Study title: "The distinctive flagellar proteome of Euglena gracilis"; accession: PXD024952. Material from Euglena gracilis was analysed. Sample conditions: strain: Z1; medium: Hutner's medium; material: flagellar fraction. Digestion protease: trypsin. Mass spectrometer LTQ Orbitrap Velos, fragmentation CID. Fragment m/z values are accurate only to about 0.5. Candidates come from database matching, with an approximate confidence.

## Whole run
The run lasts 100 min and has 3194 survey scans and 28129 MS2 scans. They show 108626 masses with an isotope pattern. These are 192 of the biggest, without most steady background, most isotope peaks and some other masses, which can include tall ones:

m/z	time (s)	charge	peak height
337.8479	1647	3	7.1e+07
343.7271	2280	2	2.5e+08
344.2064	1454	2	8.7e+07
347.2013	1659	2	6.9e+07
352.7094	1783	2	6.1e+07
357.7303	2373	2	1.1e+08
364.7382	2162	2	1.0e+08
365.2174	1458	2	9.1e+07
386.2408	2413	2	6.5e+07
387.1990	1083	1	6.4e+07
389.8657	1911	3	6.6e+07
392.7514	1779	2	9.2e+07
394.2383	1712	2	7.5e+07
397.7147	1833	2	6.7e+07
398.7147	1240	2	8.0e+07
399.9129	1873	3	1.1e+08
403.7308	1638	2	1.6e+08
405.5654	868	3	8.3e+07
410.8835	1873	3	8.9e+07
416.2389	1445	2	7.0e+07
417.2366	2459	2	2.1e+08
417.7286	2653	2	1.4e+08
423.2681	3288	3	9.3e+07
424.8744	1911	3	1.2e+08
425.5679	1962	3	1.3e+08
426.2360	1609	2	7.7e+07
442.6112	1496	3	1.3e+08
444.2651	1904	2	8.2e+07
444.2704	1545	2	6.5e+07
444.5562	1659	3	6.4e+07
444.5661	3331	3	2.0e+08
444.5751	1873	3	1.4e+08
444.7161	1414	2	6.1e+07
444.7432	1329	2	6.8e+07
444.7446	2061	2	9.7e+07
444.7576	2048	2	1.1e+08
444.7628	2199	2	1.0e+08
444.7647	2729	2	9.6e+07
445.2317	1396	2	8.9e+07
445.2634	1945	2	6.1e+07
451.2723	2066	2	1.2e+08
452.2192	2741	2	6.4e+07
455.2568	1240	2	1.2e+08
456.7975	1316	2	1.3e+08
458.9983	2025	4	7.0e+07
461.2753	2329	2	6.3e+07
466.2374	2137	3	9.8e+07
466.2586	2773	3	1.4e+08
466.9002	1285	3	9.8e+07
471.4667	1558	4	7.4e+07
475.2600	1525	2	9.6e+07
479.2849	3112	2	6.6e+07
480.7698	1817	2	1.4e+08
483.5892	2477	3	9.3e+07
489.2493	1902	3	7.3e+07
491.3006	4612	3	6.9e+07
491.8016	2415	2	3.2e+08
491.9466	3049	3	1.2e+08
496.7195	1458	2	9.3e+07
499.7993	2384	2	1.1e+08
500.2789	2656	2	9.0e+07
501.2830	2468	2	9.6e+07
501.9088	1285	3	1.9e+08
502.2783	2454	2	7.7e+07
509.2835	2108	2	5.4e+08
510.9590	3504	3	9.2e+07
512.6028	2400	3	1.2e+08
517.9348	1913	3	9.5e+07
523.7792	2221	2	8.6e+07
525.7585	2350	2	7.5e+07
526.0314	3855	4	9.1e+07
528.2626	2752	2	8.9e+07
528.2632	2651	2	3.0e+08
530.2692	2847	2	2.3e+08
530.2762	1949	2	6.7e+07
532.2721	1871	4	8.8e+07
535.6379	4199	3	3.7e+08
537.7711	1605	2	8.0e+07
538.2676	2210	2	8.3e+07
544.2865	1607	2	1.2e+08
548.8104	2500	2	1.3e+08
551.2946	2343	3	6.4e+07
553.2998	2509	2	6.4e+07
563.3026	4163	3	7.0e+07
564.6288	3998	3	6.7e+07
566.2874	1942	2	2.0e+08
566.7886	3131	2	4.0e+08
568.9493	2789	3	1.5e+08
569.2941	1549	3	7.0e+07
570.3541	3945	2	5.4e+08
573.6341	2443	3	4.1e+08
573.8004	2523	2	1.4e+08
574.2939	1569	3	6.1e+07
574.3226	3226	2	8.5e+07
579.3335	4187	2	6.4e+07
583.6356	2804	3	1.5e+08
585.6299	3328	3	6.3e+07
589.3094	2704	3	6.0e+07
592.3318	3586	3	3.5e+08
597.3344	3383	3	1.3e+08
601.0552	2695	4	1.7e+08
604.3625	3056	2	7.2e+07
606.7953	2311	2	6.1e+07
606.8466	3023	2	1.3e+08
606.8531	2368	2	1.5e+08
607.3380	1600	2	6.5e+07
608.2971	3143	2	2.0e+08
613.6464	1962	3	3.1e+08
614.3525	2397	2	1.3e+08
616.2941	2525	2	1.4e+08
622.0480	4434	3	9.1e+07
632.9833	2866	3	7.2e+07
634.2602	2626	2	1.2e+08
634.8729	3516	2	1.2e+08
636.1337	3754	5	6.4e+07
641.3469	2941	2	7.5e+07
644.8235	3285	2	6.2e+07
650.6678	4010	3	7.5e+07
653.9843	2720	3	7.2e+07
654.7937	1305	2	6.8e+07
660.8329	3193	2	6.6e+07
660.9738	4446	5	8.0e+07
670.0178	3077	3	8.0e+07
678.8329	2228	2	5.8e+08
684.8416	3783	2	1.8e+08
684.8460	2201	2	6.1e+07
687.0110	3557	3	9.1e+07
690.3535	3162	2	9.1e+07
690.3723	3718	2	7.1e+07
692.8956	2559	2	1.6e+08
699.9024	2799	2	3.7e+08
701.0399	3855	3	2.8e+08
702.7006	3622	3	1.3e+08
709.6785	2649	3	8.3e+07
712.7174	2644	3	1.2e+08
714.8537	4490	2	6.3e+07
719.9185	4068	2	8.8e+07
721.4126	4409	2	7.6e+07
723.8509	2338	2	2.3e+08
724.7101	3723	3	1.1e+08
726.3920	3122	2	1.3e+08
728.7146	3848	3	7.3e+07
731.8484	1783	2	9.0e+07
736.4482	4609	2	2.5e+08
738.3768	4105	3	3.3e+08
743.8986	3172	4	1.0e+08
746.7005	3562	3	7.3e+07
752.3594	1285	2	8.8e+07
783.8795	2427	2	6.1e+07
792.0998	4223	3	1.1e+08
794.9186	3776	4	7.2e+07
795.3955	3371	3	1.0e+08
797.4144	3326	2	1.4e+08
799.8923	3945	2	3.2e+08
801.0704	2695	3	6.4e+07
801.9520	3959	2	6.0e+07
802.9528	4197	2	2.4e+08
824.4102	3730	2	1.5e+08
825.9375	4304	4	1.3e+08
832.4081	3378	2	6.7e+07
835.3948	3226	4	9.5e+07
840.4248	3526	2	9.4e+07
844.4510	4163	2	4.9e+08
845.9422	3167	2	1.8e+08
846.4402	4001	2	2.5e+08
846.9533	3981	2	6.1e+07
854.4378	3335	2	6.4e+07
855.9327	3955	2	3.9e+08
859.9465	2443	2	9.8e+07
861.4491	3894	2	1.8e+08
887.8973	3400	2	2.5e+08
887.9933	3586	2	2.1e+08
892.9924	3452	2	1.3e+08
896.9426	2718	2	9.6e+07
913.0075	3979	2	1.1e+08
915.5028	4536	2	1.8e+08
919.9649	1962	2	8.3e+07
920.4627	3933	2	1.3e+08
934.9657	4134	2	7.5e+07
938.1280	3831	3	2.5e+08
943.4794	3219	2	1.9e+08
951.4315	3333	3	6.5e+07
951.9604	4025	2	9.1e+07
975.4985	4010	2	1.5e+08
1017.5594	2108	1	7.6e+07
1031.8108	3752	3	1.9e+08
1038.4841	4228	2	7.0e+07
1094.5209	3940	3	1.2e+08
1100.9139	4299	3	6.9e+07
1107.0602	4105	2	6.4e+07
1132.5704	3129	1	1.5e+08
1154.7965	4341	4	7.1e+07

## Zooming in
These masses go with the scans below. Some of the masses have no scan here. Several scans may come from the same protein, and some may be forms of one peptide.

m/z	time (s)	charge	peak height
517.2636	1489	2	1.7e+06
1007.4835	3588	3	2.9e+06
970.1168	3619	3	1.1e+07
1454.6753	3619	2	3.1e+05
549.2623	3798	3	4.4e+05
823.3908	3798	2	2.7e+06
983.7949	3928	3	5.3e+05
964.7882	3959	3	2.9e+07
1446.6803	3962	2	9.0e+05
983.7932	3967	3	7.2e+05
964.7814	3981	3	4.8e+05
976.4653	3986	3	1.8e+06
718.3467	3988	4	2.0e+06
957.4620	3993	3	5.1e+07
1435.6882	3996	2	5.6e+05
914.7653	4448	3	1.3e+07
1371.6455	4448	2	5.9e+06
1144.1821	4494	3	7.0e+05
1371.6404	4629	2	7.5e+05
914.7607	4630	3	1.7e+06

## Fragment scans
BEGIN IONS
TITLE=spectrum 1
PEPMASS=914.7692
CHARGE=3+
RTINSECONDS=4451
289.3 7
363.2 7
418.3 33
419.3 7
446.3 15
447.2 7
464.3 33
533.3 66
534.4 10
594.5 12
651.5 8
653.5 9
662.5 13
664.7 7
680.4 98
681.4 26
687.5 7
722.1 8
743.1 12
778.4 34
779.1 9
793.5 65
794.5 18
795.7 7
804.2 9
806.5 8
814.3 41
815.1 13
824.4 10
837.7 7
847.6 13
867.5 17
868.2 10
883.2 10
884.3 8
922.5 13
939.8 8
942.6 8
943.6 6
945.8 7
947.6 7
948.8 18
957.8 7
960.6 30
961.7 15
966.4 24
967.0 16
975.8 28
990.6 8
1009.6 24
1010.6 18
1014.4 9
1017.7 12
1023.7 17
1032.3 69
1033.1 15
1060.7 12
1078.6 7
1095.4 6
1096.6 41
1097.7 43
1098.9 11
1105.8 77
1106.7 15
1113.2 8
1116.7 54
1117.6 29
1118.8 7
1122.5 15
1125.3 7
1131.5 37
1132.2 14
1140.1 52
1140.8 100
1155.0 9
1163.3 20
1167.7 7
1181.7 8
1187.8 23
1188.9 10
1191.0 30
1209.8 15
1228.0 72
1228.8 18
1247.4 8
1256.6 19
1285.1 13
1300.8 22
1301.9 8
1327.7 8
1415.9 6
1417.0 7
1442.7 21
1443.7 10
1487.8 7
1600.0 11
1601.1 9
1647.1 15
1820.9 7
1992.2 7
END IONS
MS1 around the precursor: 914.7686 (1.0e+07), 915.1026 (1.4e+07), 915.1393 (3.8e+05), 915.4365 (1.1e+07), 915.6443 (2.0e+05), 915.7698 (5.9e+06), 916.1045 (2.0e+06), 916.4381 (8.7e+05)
Candidates, best first:
  AAGYTPGTQIGVALDC(cam)ASSELFDEGGR, 0.99
Ion assignments: y3 = 289.3; b4 = 363.2; y4 = 418.3; y4 13C = 419.3; b5-H2O = 446.3; b5 = 464.3; y5 = 533.3; y5 13C = 534.4; b13++ = 594.5; y6-H2O = 662.5; y12++ = 664.7; y6 = 680.4; y6 13C = 681.4; y13++ = 722.1; y14++ = 778.4; y7 = 793.5; y7 13C = 794.5; y15++ = 814.3; b9 = 847.6; b18++ = 867.5; y17-H2O++ = 883.2; y8 = 922.5; y18-H2O++ = 939.8; b10-H2O = 942.6; y18++ = 948.8; b10 = 960.6; b10 13C = 961.7; b20++ = 975.8; y9 = 1009.6; y9 13C = 1010.6; b11 = 1017.7; b21++ = 1032.3; y10-H2O = 1078.6; y10 = 1096.6; b22++ = 1105.8; b12 = 1116.7; b12 13C = 1117.6; y22++ = 1140.1; b23++ = 1163.3; y11 = 1167.7; y23-H2O++ = 1181.7; b13 = 1187.8; b13 13C = 1188.9; y23++ = 1191.0; b24++ = 1228.0; b25-H2O++ = 1247.4; b14 or y25++ = 1300.8; y12 = 1327.7; b15 = 1415.9; y13 = 1442.7; y13 13C = 1443.7; b19 = 1820.9

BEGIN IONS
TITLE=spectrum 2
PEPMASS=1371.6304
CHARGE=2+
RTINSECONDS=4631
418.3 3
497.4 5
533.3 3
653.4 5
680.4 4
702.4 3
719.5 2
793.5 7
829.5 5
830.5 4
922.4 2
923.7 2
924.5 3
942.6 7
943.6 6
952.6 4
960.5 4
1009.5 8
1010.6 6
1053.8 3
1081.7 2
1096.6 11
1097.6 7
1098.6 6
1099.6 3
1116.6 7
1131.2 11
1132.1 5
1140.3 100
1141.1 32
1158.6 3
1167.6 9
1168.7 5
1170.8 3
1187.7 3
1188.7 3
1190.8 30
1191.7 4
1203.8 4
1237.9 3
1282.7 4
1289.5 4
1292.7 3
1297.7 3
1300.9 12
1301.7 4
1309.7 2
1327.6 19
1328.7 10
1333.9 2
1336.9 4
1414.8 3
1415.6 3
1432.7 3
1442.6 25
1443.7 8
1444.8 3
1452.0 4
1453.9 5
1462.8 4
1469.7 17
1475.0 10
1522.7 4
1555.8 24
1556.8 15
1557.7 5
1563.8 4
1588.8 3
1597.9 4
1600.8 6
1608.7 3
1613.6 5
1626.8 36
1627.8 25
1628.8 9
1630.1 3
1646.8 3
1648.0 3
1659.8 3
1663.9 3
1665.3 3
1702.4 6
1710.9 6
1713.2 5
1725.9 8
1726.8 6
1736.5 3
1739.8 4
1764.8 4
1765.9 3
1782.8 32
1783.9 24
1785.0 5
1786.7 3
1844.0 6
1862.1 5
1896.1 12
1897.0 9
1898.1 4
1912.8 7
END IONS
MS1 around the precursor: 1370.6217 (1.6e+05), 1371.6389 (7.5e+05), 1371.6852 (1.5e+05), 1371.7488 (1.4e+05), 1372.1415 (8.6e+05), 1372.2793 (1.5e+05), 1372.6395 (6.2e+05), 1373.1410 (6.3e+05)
Same neutral mass as scan 1, in a different charge state, but 3 min later. Recurring here: scan 1's y8, y9, y10, y11, y12, y13, y22++ and y23++.
Candidates, best first:
  AAGYTPGTQIGVALDC(cam)ASSELFDEGGR, 0.90
Ion assignments: y4 = 418.3; y6 = 680.4; b8 = 719.5; y7 = 793.5; b9-H2O = 829.5; y8 = 922.4; b10-H2O = 942.6; b10 = 960.5; y9 = 1009.5; y9 13C = 1010.6; y10 = 1096.6; y10 13C = 1097.6; b12 = 1116.6; y22-H2O++ = 1131.2; y22++ = 1140.3; y11 = 1167.6; y11 13C = 1168.7; b13 = 1187.7; y23++ = 1190.8; b14-H2O = 1282.7; b14 or y25++ = 1300.9; y12-H2O = 1309.7; y12 = 1327.6; y12 13C = 1328.7; b15 = 1415.6; y13 = 1442.6; y13 13C = 1443.7; y14 = 1555.8; y14 13C = 1556.8; y15-H2O = 1608.7; y15 = 1626.8; y15 13C = 1627.8; b17 = 1646.8; y16 = 1725.9; y16 13C = 1726.8; y17-H2O = 1764.8; y17 = 1782.8; y17 13C = 1783.9; y18 = 1896.1; y18 13C = 1897.0

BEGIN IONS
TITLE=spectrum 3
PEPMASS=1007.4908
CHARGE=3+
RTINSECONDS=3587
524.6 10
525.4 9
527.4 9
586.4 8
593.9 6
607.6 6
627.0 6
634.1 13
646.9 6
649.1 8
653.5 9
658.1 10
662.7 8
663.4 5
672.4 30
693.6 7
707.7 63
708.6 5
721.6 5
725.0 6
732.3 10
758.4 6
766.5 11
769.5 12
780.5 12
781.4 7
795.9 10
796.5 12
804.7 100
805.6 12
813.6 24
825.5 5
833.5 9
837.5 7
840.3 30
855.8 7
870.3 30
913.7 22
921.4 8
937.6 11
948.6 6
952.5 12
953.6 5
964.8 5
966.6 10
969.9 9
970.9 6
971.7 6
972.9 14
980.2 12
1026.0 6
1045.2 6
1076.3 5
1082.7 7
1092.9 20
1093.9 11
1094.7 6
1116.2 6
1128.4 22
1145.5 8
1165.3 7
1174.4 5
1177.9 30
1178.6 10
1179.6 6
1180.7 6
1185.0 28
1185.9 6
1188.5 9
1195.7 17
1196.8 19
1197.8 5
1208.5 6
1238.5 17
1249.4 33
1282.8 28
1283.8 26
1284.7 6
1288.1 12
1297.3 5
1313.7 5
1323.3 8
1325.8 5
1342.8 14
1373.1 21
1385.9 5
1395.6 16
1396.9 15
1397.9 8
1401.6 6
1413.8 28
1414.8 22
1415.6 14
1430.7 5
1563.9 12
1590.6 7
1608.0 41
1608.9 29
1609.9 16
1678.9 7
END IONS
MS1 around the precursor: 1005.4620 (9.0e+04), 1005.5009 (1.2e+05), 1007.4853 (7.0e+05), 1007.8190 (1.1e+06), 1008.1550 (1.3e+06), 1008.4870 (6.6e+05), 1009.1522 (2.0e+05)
Candidates, best first:
  KAGHVTSVGDEGGFAPDLSNDEALEFVMK, 0.99
Ion assignments: y5 = 653.5; b15++ = 707.7; y6 = 766.5; b8 = 780.5; b8 13C = 781.4; y14++ = 804.7; b17++ = 813.6; b25+++ = 833.5; y15++ = 840.3; b18++ = 870.3; y16++ or b19++ = 913.7; y8-H2O = 948.6; b10 = 952.5; b10 13C = 953.6; y8 = 966.6; y20++ or b22++ = 1092.9; b23++ = 1128.4; b13-NH3 or y10-NH3 = 1178.6; b24++ = 1185.0; y10 or b13 = 1195.7; b25++ = 1249.4; y11 = 1282.8; y11 13C = 1283.8; b14-NH3 = 1325.8; b14 = 1342.8; b15 = 1413.8; b15 13C = 1414.8; y14 = 1608.0; y14 13C = 1608.9; y15 = 1678.9

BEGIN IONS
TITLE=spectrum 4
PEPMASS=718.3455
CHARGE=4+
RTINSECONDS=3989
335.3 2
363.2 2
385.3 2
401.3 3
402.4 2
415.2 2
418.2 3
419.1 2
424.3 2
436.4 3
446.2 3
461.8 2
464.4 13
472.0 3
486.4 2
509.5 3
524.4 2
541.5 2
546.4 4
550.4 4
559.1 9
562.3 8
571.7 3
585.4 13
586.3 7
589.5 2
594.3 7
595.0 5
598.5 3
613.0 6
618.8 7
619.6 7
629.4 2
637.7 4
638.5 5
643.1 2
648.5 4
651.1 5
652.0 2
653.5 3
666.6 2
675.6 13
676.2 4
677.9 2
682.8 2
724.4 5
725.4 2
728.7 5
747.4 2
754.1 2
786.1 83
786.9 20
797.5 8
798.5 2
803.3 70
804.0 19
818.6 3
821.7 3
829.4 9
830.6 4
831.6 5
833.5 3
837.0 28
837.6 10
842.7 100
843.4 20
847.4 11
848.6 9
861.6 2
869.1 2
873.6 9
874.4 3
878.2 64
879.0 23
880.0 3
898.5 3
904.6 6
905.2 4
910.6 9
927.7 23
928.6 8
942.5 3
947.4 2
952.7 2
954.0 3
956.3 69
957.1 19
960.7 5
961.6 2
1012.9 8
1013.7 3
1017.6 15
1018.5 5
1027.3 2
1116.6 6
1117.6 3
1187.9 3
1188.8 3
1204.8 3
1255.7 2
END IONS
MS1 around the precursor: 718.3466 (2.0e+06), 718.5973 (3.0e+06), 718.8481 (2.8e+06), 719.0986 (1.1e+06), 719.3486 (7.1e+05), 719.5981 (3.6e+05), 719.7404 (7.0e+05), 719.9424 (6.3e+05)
Relative to scan 1, the neutral mass is about 128.07 Da heavier. Shared peaks include scan 1's b4, b5, b9, b10, b11 and b12. Shifted by that mass, divided by the ion's charge: scan 1's y4 to 546.4 (y5 here), y13++ to 786.1 (y14++ here), y14++ to 842.7 (y15++ here), y15++ to 878.2 (y16++ here), y18++ to 1012.9 (y19++ here).
Candidates, best first:
  AAGYTPGTQIGVALDC(cam)ASSELFDEGGRK, 0.90
Ion assignments: b4 = 363.2; b5 = 464.4; y5 = 546.4; b12++ = 559.1; y15+++ = 562.3; y19+++ = 675.6; y14++ = 786.1; y23+++ = 803.3; b9-H2O = 829.4; b9-H2O 13C = 830.6; y24+++ = 837.0; y15++ = 842.7; b9 = 847.4; y16++ = 878.2; y17++ = 927.7; y18++ = 956.3; b10 = 960.7; b10 13C = 961.6; y19++ = 1012.9; b11 = 1017.6; b11 13C = 1018.5; b12 = 1116.6; b12 13C = 1117.6

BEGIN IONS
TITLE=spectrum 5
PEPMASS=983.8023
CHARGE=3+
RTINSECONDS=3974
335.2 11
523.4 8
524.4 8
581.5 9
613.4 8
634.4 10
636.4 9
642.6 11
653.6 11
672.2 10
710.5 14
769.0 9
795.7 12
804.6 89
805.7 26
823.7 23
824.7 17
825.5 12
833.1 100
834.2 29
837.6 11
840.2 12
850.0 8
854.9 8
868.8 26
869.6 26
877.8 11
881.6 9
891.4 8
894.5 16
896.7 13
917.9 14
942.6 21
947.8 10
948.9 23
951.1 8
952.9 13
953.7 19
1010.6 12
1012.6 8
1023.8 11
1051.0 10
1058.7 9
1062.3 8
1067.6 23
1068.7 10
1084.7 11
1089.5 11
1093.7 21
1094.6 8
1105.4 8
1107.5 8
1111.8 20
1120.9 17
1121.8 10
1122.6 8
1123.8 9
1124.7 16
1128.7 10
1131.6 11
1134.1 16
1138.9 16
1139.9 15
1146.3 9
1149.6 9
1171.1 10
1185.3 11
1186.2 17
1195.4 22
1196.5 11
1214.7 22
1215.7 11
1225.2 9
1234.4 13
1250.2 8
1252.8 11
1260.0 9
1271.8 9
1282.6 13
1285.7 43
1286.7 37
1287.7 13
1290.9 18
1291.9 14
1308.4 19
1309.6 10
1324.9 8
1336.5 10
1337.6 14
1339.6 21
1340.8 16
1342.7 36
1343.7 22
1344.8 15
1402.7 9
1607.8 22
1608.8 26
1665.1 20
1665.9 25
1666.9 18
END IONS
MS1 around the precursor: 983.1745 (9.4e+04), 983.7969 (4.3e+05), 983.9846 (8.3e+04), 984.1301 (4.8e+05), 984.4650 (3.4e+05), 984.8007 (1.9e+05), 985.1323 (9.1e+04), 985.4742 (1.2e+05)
Candidates, best first:
  AGHVTSVGD(cam)EGGFAPDLSNDEALEFVMK, 0.20
  AGHVTSVGDEGGFAPDLSNDEALE(cam)FVMK, 0.15
  AGHVTSVGDEGGFAPDLSNDEALEFVM(cam)K, 0.15
  AGHVTSVGDE(cam)GGFAPDLSNDEALEFVMK, 0.10
These differ only in where the modification sits.
Ion assignments under the best match: y4 = 524.4; b7-H2O = 634.4; b13++ or y5-NH3 = 636.4; y5 = 653.6; b14++ = 672.2; y14++ = 804.6; y7 = 837.6; y15++ = 840.2; b9 = 881.6; b10 = 1010.6; b11 = 1067.6; b11 13C = 1068.7; b12 = 1124.7; b13 = 1271.8; y11 = 1282.6; y25++ or b14 = 1342.7; y14 = 1607.8; y14 13C = 1608.8

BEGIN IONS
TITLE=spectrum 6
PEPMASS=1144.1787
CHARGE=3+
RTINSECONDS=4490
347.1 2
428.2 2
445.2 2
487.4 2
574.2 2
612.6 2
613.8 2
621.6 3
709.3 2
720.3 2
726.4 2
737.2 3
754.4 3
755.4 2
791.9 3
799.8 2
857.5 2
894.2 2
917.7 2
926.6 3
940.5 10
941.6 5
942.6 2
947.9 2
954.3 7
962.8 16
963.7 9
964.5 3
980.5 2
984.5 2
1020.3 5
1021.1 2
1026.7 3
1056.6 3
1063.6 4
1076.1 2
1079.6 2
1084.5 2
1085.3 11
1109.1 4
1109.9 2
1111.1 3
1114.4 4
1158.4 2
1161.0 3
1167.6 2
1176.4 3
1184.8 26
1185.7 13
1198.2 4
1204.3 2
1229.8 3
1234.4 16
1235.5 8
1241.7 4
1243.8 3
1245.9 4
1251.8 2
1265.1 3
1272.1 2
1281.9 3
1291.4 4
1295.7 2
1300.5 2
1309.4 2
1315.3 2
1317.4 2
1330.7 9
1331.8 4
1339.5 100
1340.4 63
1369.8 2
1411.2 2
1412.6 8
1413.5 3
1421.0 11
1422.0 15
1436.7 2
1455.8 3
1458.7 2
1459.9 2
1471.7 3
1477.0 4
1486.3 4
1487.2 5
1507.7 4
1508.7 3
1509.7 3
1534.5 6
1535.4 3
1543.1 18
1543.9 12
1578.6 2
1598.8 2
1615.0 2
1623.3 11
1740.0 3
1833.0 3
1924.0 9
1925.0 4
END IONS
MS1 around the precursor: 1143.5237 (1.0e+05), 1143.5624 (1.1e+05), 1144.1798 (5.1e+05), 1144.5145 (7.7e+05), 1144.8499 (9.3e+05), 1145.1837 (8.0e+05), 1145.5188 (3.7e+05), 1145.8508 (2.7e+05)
Candidates, best first:
  WC(cam)DEYPIVSIEDPLDQNDWDGYVNMTKK, 0.99
Ion assignments: b2 = 347.1; b5 = 754.4; y8 = 940.5; y8 13C = 941.6; y16++ = 962.8; y17++ = 1020.3; b8 = 1063.6; y20++ = 1184.8; y21++ = 1234.4; y10 = 1241.7; y23++ = 1339.5; y24++ = 1421.0; b12 = 1507.7; b12 13C = 1508.7; y26++ = 1543.1; y13 = 1598.8; b15 = 1833.0; y16 = 1924.0; y16 13C = 1925.0

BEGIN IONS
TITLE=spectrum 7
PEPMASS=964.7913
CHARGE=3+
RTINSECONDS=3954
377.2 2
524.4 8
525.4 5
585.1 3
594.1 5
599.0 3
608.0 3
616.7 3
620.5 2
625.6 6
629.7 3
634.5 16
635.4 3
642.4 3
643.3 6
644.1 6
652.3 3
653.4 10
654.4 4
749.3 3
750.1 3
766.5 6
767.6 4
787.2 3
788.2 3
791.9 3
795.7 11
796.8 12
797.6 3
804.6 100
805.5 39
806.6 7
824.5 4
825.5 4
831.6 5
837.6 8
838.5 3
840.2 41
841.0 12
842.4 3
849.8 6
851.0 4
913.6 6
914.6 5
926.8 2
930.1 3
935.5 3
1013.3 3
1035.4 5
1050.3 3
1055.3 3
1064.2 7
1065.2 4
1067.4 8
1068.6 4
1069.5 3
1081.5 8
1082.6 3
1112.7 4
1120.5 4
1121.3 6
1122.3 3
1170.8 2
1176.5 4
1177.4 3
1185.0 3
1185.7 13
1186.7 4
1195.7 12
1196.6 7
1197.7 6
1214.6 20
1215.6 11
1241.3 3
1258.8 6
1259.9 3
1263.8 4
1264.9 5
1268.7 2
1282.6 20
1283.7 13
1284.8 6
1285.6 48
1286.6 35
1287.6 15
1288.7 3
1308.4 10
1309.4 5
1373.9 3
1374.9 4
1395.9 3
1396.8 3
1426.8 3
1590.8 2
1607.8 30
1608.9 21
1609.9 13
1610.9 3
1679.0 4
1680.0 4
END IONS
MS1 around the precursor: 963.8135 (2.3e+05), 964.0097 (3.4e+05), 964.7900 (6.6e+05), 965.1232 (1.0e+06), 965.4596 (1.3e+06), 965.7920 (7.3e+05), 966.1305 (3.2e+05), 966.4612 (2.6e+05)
Relative to scan 3, the neutral mass is about 128.10 Da lighter. Shared peaks include scan 3's y5, y6, y11, y14, y14++ and y15++. Moved by the same mass, divided by the ion's charge: that scan's b8 to 652.3 (b7 here), b10 to 824.5 (b9 here), b14 to 1214.6 (b13 here), b15 to 1285.6 (b14 here), b15++ to 643.3 (b14++ here).
Candidates, best first:
  AGHVTSVGDEGGFAPDLSNDEALEFVMK, 0.99
Ion assignments: y3 = 377.2; y4 = 524.4; b14-H2O++ or b7-H2O = 634.5; b14++ = 643.3; b7 = 652.3; y5 = 653.4; y5 13C = 654.4; y6 = 766.5; y14-H2O++ = 795.7; b17-H2O++ = 796.8; y14++ = 804.6; b9 = 824.5; y7 = 837.6; y7 13C = 838.5; y15++ = 840.2; y16++ = 913.6; b22++ = 1064.2; b12 = 1067.4; b12 13C = 1068.6; y9 = 1081.5; y9 13C = 1082.6; y22++ = 1170.8; y10 = 1195.7; b13 = 1214.6; b13 13C = 1215.6; y11 = 1282.6; y11 13C = 1283.7; b14 = 1285.6; b14 13C = 1286.6; b26++ = 1308.4; y12 = 1395.9; y12 13C = 1396.8; y14 = 1607.8; y14 13C = 1608.9

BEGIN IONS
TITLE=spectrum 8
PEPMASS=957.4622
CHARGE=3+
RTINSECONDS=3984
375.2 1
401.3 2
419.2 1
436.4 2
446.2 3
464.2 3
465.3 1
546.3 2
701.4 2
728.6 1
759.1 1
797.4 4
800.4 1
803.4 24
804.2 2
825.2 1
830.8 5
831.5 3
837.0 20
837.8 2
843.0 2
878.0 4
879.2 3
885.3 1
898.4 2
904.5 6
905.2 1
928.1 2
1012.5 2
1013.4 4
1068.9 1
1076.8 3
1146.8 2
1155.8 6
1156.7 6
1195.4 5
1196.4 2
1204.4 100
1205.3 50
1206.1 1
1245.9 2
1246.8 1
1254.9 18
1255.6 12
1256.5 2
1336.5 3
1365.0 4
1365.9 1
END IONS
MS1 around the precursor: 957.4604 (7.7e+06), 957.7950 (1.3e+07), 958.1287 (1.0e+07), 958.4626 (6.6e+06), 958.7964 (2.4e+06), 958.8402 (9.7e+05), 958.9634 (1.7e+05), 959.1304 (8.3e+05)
Same neutral mass as scan 4, in a different charge state and at about the same time. Recurring here: that scan's b5, y5, y16++, y23+++ and y24+++.
Candidates, best first:
  AAGYTPGTQIGVALDC(cam)ASSELFDEGGRK, 0.90
Ion assignments: b5-H2O = 446.2; b5 = 464.2; b5 13C = 465.3; y5 = 546.3; y23+++ = 803.4; y24+++ = 837.0; y16++ = 878.0; y20++ = 1076.8; y22++ = 1155.8; y23++ = 1204.4; y24++ = 1254.9; b25++ = 1255.6; y25++ = 1336.5; y26++ = 1365.0

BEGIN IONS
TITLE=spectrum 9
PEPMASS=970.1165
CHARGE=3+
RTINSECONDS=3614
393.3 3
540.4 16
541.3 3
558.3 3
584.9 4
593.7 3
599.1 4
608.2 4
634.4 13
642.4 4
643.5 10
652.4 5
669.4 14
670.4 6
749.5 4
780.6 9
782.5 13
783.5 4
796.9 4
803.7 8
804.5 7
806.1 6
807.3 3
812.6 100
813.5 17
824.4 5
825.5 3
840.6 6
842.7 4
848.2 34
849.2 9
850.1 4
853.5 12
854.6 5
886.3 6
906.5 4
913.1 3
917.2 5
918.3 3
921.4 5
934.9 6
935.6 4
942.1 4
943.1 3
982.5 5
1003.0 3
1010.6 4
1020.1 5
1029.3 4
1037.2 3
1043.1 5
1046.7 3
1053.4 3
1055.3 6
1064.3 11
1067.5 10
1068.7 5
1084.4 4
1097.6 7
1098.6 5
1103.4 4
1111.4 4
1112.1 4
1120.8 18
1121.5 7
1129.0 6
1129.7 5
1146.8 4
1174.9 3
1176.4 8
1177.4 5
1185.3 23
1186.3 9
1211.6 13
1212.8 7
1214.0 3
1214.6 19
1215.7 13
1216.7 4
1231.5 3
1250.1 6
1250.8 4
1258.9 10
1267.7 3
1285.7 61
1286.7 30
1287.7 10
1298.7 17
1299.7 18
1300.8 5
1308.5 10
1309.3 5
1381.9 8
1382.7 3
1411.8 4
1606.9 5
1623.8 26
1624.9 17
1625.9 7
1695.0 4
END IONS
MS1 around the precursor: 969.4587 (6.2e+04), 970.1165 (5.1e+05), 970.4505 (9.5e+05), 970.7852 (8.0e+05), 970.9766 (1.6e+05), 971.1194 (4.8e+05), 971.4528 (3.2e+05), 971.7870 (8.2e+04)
Compared with scan 7, this peptide measures about 15.98 Da heavier. Shared peaks include that scan's b7, b9, b12, b13, b14, b14++, b22++ and b26++. Shifted by that mass: that scan's y3 to 393.3, y4 to 540.4, y5 to 669.4, y6 to 782.5, y7 to 853.5.
Candidates, best first:
  AGHVTSVGDEGGFAPDLSNDEALEFVM(ox)K, 0.99
Ion assignments: y3 = 393.3; y4 = 540.4; y4 13C = 541.3; b7-H2O or b14-H2O++ = 634.4; b14++ = 643.5; b7 = 652.4; y5 = 669.4; y5 13C = 670.4; b16++ = 749.5; y6 = 782.5; y6 13C = 783.5; y14++ = 812.6; b9 = 824.4; b9 13C = 825.5; y15++ = 848.2; y7 = 853.5; y7 13C = 854.6; b19++ = 906.5; b10-H2O = 935.6; y8 = 982.5; b11 = 1010.6; y19++ = 1043.1; b22++ = 1064.3; b12 = 1067.5; b12 13C = 1068.7; y9 = 1097.6; y9 13C = 1098.6; b23++ = 1120.8; b24++ = 1185.3; y10 = 1211.6; y10 13C = 1212.8; b13 = 1214.6; b13 13C = 1215.7; b25++ = 1258.9; b14 = 1285.7; b14 13C = 1286.7; y11 = 1298.7; b26++ = 1308.5; b27++ or y26-H2O++ = 1381.9; y12 = 1411.8; y14 = 1623.8; y14 13C = 1624.9

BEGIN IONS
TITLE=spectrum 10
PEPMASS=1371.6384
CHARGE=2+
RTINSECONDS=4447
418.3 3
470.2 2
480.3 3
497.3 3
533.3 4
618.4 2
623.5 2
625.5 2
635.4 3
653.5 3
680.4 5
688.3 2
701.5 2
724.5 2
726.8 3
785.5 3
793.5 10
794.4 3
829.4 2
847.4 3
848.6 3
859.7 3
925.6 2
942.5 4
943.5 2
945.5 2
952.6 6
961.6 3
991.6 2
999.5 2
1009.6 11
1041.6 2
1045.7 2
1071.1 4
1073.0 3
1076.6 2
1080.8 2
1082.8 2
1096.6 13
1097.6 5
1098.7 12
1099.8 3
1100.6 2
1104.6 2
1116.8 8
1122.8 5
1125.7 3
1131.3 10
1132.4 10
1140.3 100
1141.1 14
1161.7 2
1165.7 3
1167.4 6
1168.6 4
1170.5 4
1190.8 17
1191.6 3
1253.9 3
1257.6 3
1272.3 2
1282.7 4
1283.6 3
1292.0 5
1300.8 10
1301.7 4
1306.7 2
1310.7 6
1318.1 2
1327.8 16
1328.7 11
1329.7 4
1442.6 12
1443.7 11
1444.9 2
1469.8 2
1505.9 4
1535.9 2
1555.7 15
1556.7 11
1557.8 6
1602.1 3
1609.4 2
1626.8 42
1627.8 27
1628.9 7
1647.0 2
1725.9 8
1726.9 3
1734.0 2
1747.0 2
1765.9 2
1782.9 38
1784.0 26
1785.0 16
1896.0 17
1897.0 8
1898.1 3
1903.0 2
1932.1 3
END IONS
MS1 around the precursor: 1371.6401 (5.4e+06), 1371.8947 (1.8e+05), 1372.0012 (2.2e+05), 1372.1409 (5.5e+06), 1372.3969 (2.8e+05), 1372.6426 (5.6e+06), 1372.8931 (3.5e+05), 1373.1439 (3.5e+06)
Same precursor as scan 2, but 3 min earlier. The peaks in common include that scan's y13, y14, y15, y16, y17, y18, y22++ and y23++.
Candidates, best first:
  AAGYTPGTQIGVALDC(cam)ASSELFDEGGR, 0.99
Ion assignments: y4 = 418.3; y5 = 533.3; b7 = 618.4; y6 = 680.4; b8-H2O = 701.5; y7 = 793.5; y7 13C = 794.4; b9-H2O = 829.4; b9 = 847.4; b10-H2O = 942.5; b11-H2O = 999.5; y9 = 1009.6; y10 = 1096.6; y10 13C = 1097.6; b12-H2O = 1098.7; b12-H2O 13C = 1099.8; b12 = 1116.8; y22-H2O++ = 1131.3; y22++ = 1140.3; y23++ = 1190.8; y24++ = 1272.3; b14-H2O = 1282.7; b14-H2O 13C = 1283.6; b14 or y25++ = 1300.8; y12-NH3 = 1310.7; y12 = 1327.8; y12 13C = 1328.7; y13 = 1442.6; y13 13C = 1443.7; y14 = 1555.7; y14 13C = 1556.7; y15 = 1626.8; y15 13C = 1627.8; b17 = 1647.0; y16 = 1725.9; y16 13C = 1726.9; b18 = 1734.0; y17 = 1782.9; y17 13C = 1784.0; y18 = 1896.0; y18 13C = 1897.0; b20-H2O = 1932.1

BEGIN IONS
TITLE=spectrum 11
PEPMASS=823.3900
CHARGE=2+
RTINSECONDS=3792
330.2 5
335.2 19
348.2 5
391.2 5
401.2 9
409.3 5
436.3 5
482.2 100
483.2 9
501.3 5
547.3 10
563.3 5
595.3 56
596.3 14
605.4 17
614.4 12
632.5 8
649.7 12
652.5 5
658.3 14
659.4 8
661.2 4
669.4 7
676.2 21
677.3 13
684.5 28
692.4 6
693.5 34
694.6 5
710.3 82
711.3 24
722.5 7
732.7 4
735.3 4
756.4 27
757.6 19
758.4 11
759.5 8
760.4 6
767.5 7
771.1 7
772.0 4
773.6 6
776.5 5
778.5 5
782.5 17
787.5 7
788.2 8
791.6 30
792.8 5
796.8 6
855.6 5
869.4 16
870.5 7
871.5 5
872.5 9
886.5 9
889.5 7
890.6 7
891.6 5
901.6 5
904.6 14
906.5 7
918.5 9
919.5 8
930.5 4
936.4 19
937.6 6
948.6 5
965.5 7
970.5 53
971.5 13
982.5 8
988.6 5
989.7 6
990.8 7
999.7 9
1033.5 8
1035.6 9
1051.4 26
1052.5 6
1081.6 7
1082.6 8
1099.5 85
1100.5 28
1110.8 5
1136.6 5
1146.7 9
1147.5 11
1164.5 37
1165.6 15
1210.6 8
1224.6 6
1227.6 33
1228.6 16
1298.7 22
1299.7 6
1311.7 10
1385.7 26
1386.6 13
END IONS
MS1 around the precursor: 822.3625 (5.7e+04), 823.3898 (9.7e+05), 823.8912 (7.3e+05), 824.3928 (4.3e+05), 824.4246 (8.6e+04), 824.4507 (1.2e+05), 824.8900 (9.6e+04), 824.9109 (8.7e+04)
Candidates, best first:
  LFSAQEM(ox)IDIFC(cam)R, 0.99
Ion assignments: b3-H2O = 330.2; y2 = 335.2; b3 = 348.2; a4 = 391.2; b4-H2O = 401.2; y3 = 482.2; y3 13C = 483.2; b5 = 547.3; y4 = 595.3; y4 13C = 596.3; y9-H2O++ = 605.4; y9++ = 614.4; b6-H2O = 658.3; y11-H2O++ = 684.5; y5-H2O = 692.4; y11++ = 693.5; y5 = 710.3; y5 13C = 711.3; b8-H2O = 918.5; b8 = 936.4; b8 13C = 937.6; y7 = 970.5; y7 13C = 971.5; b9-H2O = 1033.5; b9 = 1051.4; b9 13C = 1052.5; y8 = 1099.5; y8 13C = 1100.5; a10 = 1136.6; b10-H2O = 1146.7; b10-NH3 = 1147.5; b10 = 1164.5; b10 13C = 1165.6; y9-NH3 = 1210.6; y9 = 1227.6; y9 13C = 1228.6; y10 = 1298.7; y10 13C = 1299.7; b11 = 1311.7; y11 = 1385.7; y11 13C = 1386.6

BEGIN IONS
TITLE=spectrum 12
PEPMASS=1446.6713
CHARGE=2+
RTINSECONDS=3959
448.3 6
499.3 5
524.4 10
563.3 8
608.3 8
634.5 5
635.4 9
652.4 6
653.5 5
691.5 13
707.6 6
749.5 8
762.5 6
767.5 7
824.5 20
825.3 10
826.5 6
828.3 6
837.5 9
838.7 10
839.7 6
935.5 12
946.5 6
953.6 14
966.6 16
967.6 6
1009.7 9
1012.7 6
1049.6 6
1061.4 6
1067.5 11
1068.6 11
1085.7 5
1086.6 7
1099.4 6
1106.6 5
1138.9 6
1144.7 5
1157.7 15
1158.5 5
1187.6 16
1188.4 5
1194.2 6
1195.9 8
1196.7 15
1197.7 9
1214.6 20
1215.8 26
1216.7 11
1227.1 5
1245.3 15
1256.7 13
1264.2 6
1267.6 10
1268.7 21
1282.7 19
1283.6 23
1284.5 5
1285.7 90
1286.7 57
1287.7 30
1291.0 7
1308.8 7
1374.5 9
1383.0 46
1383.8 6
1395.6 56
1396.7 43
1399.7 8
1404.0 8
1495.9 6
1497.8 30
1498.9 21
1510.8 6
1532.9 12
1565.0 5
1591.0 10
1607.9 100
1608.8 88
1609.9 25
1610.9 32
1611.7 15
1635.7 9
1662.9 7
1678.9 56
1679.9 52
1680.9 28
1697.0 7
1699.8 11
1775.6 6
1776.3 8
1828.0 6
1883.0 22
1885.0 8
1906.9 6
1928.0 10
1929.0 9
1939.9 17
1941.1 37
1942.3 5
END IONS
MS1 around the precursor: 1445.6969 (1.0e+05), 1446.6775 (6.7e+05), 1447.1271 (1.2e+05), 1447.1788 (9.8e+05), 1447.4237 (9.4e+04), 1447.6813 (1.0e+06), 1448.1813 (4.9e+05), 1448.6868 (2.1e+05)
The same neutral mass as scan 7, in a different charge state and at about the same time. The peaks in common include that scan's b12, b13, b14, y4, y7, y11, y12 and y14.
Candidates, best first:
  AGHVTSVGDEGGFAPDLSNDEALEFVMK, 0.99
Ion assignments: b5-H2O = 448.3; y4 = 524.4; b7-H2O = 634.5; y5-H2O or b7-NH3 = 635.4; b7 = 652.4; b8-H2O = 691.5; b16++ or y6-NH3 = 749.5; b9 = 824.5; b9 13C = 825.3; y7 = 837.5; b10-H2O = 935.5; b10 = 953.6; y8 = 966.6; y8 13C = 967.6; b12-H2O = 1049.6; b12 = 1067.5; b13-H2O = 1196.7; b13-H2O 13C = 1197.7; b13 = 1214.6; b14-H2O = 1267.6; y11 = 1282.7; b14 = 1285.7; b14 13C = 1286.7; y26++ = 1383.0; y12 = 1395.6; y12 13C = 1396.7; b16 = 1497.8; b16 13C = 1498.9; y13 = 1510.8; y14 = 1607.9; y14 13C = 1608.8; b17 = 1610.9; b17 13C = 1611.7; y15 = 1678.9; y15 13C = 1679.9; y17 = 1883.0; y18 = 1939.9

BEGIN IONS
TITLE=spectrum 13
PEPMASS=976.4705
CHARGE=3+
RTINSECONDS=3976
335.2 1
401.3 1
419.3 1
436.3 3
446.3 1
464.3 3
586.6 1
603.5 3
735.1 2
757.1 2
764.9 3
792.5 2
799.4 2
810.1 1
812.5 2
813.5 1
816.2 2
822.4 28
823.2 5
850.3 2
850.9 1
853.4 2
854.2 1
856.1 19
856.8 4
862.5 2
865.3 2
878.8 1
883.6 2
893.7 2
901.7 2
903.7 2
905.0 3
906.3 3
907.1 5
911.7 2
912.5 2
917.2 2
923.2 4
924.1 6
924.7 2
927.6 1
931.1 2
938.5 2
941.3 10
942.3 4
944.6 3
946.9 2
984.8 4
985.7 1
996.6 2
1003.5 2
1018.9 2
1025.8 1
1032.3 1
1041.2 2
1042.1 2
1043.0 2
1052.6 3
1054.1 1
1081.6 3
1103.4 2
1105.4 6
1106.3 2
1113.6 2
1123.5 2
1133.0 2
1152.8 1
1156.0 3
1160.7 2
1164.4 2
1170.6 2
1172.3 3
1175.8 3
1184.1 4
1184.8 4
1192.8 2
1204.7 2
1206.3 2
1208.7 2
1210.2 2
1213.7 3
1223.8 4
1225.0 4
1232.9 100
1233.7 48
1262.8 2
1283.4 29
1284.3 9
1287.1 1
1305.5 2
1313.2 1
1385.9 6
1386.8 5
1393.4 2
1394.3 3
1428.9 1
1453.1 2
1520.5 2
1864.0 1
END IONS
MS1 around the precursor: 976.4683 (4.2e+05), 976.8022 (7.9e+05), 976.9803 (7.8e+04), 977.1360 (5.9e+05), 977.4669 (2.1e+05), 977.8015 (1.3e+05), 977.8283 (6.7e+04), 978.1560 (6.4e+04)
Candidates, best first:
  AAGYTPGTQIGVALDC(cam)ASSELFDE(cam)GGRK, 0.20
  AAGYTPGTQIGVALDC(cam)ASSELFD(cam)EGGRK, 0.10
These differ only in where the modification sits.
Ion assignments under the best match: a5 = 436.3; b5 = 464.3; y5 = 603.5; y23+++ = 822.4; y24+++ = 856.1; y7 = 865.3; y16++ = 906.3; y18++ = 984.8; y22++ = 1184.1; y23++ = 1232.9; y24++ = 1283.4

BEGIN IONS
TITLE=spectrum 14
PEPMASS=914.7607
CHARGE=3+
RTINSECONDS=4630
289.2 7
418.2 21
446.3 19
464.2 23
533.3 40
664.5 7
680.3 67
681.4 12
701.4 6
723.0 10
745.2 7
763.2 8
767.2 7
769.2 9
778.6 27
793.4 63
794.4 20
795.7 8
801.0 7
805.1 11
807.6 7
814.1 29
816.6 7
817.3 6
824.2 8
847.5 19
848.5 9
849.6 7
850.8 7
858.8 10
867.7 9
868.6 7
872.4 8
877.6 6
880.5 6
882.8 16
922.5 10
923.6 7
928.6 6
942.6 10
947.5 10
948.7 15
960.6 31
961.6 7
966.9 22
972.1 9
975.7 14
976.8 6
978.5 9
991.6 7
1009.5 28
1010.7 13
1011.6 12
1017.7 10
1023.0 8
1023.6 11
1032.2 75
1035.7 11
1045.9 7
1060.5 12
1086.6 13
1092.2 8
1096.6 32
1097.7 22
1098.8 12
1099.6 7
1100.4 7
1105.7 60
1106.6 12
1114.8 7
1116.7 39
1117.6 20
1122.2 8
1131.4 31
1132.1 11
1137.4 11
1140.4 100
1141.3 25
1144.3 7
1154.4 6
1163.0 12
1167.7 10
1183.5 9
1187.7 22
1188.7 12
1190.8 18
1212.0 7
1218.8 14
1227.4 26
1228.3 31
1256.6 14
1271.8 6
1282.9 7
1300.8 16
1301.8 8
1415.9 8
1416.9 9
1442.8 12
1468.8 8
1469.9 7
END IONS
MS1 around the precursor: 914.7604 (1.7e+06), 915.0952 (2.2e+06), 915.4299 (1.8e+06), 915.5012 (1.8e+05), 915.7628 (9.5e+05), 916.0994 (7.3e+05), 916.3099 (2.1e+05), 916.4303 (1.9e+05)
The same neutral mass as scan 10, in a different charge state, but 3 min later. Shared peaks include that scan's y4, y5, y6, y7, y9, y10, y22++ and y23++.
Candidates, best first:
  AAGYTPGTQIGVALDC(cam)ASSELFDEGGR, 0.99
Ion assignments: y3 = 289.2; y4 = 418.2; b5-H2O = 446.3; b5 = 464.2; y5 = 533.3; y12++ = 664.5; y6 = 680.3; y6 13C = 681.4; b8-H2O = 701.4; y14++ = 778.6; y7 = 793.4; y7 13C = 794.4; y15-H2O++ = 805.1; y15++ = 814.1; b9 = 847.5; b9 13C = 848.5; b18++ = 867.7; y8 = 922.5; y8 13C = 923.6; b10-H2O = 942.6; y18++ = 948.7; b10 = 960.6; b10 13C = 961.6; b20++ = 975.7; y9-H2O = 991.6; y9 = 1009.5; y9 13C = 1010.7; b11 = 1017.7; b21++ = 1032.2; y10 = 1096.6; y10 13C = 1097.7; b22++ = 1105.7; b12 = 1116.7; b12 13C = 1117.6; y22++ = 1140.4; b23++ = 1163.0; y11 = 1167.7; b13 = 1187.7; b13 13C = 1188.7; y23++ = 1190.8; b24-H2O++ = 1218.8; y25++ or b14 = 1300.8; b15 = 1415.9; b15 13C = 1416.9

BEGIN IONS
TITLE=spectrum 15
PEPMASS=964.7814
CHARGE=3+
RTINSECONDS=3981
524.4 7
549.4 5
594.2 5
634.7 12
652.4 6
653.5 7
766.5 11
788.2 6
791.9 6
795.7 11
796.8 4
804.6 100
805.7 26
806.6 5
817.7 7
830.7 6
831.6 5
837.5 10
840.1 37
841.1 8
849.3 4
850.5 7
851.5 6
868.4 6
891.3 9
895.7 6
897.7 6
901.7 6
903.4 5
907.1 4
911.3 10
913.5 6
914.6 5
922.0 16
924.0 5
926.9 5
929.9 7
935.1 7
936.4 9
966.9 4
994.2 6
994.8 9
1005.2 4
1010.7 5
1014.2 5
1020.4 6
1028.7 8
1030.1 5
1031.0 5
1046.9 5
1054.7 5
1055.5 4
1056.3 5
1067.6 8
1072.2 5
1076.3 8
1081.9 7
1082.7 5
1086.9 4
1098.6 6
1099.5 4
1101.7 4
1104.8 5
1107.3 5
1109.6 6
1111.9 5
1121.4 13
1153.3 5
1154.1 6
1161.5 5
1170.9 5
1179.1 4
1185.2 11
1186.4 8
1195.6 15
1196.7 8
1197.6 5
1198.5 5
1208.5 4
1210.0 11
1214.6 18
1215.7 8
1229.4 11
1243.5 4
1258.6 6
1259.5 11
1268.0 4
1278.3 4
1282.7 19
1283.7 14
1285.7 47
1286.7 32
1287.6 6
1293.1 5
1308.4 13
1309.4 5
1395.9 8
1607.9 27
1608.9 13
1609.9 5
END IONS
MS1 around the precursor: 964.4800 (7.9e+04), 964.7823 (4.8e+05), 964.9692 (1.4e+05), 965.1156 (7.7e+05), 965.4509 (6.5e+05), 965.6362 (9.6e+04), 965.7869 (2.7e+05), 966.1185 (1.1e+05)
The same neutral mass as scan 12, in a different charge state and at about the same time. The peaks in common include scan 12's b7, b12, b13, b14, y4, y7, y11 and y14.
Candidates, best first:
  AGHVTSVGDEGGFAPDLSNDEALEFVMK, 0.99
Ion assignments: y4 = 524.4; b7 = 652.4; y5 = 653.5; y6 = 766.5; y14++ = 804.6; y7 = 837.5; y15++ = 840.1; y16++ = 913.5; b10-NH3 = 936.4; b12 = 1067.6; y21++ = 1121.4; b24++ = 1185.2; y10 = 1195.6; y10 13C = 1196.7; b13 = 1214.6; b13 13C = 1215.7; b25++ = 1258.6; y11 = 1282.7; y11 13C = 1283.7; b14 = 1285.7; b14 13C = 1286.7; b26++ = 1308.4; y14 = 1607.9; y14 13C = 1608.9

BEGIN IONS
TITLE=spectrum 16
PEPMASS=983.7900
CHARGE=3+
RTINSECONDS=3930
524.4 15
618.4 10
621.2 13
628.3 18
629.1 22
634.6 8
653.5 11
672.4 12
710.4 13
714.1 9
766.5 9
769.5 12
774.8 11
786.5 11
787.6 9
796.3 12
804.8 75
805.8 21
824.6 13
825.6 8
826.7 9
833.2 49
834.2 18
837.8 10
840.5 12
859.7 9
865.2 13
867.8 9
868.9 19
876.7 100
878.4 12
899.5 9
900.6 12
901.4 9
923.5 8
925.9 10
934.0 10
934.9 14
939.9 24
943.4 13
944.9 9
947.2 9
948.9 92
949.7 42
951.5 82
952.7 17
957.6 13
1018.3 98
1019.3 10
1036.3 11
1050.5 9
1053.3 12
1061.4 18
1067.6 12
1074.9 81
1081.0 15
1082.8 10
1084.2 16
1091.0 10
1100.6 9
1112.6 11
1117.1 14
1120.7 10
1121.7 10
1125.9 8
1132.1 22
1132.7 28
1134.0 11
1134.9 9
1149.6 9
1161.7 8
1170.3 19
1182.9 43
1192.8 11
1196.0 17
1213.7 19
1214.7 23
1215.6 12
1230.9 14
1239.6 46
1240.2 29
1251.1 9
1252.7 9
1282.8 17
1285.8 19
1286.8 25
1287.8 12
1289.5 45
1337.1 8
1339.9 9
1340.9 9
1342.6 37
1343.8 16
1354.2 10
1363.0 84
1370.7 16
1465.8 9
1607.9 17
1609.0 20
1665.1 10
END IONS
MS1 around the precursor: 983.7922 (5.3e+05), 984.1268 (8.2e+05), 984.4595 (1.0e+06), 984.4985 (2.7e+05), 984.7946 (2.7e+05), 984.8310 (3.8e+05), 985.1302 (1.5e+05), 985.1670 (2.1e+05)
Candidates, best first:
  AGHVTSVGDEGGFAPD(cam)LSNDEALEFVMK, 0.25
  AGHVTSVGDE(cam)GGFAPDLSNDEALEFVMK, 0.20
  AGHVTSVGDEGGFAPDLSND(cam)EALEFVMK, 0.10
  AGHVTSVGD(cam)EGGFAPDLSNDEALEFVMK, 0.05
These differ only in where the modification sits.
Ion assignments under the best match: y4 = 524.4; y6 = 766.5; y14++ = 833.2; y15++ or b18-H2O++ = 868.9; b19++ = 934.9; b12 = 1067.6; b24++ = 1213.7; y11 = 1282.8; y25++ = 1342.6

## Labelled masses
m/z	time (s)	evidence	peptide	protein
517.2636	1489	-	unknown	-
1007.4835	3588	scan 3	KAGHVTSVGDEGGFAPDLSNDEALEFVMK	eno29
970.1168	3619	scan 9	AGHVTSVGDEGGFAPDLSNDEALEFVM(ox)K	eno29
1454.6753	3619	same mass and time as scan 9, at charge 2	AGHVTSVGDEGGFAPDLSNDEALEFVM(ox)K	eno29
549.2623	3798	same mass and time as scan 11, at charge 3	LFSAQEM(ox)IDIFC(cam)R	eno29
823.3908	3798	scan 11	LFSAQEM(ox)IDIFC(cam)R	eno29
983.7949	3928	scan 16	AGHVTSVGDEGGFAPD(cam)LSNDEALEFVMK (only a guess)	eno29, if the peptide is right
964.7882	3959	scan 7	AGHVTSVGDEGGFAPDLSNDEALEFVMK	eno29
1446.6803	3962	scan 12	AGHVTSVGDEGGFAPDLSNDEALEFVMK	eno29
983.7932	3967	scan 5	AGHVTSVGD(cam)EGGFAPDLSNDEALEFVMK (only a guess)	eno29, if the peptide is right
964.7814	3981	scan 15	AGHVTSVGDEGGFAPDLSNDEALEFVMK	eno29
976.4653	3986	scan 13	AAGYTPGTQIGVALDC(cam)ASSELFDE(cam)GGRK (only a guess)	eno29, if the peptide is right
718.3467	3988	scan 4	AAGYTPGTQIGVALDC(cam)ASSELFDEGGRK	eno29
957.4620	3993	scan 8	AAGYTPGTQIGVALDC(cam)ASSELFDEGGRK	eno29
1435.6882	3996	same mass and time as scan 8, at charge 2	AAGYTPGTQIGVALDC(cam)ASSELFDEGGRK	eno29
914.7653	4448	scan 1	AAGYTPGTQIGVALDC(cam)ASSELFDEGGR	eno29
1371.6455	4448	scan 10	AAGYTPGTQIGVALDC(cam)ASSELFDEGGR	eno29
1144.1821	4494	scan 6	WC(cam)DEYPIVSIEDPLDQNDWDGYVNMTKK	eno29
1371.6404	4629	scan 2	AAGYTPGTQIGVALDC(cam)ASSELFDEGGR	eno29
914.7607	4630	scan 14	AAGYTPGTQIGVALDC(cam)ASSELFDEGGR	eno29

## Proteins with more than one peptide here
- Scans 1, 2, 3, 4, 6, 7, 8, 9, 10, 11, 12, 14 and 15: 6 peptides of phosphopyruvate hydratase (eno29, Q9LEK6, Euglena gracilis). These scans cover residues 252-280, 284-311 and 323-363 of its 485 residues. Scans 5, 13 and 16 may belong here too.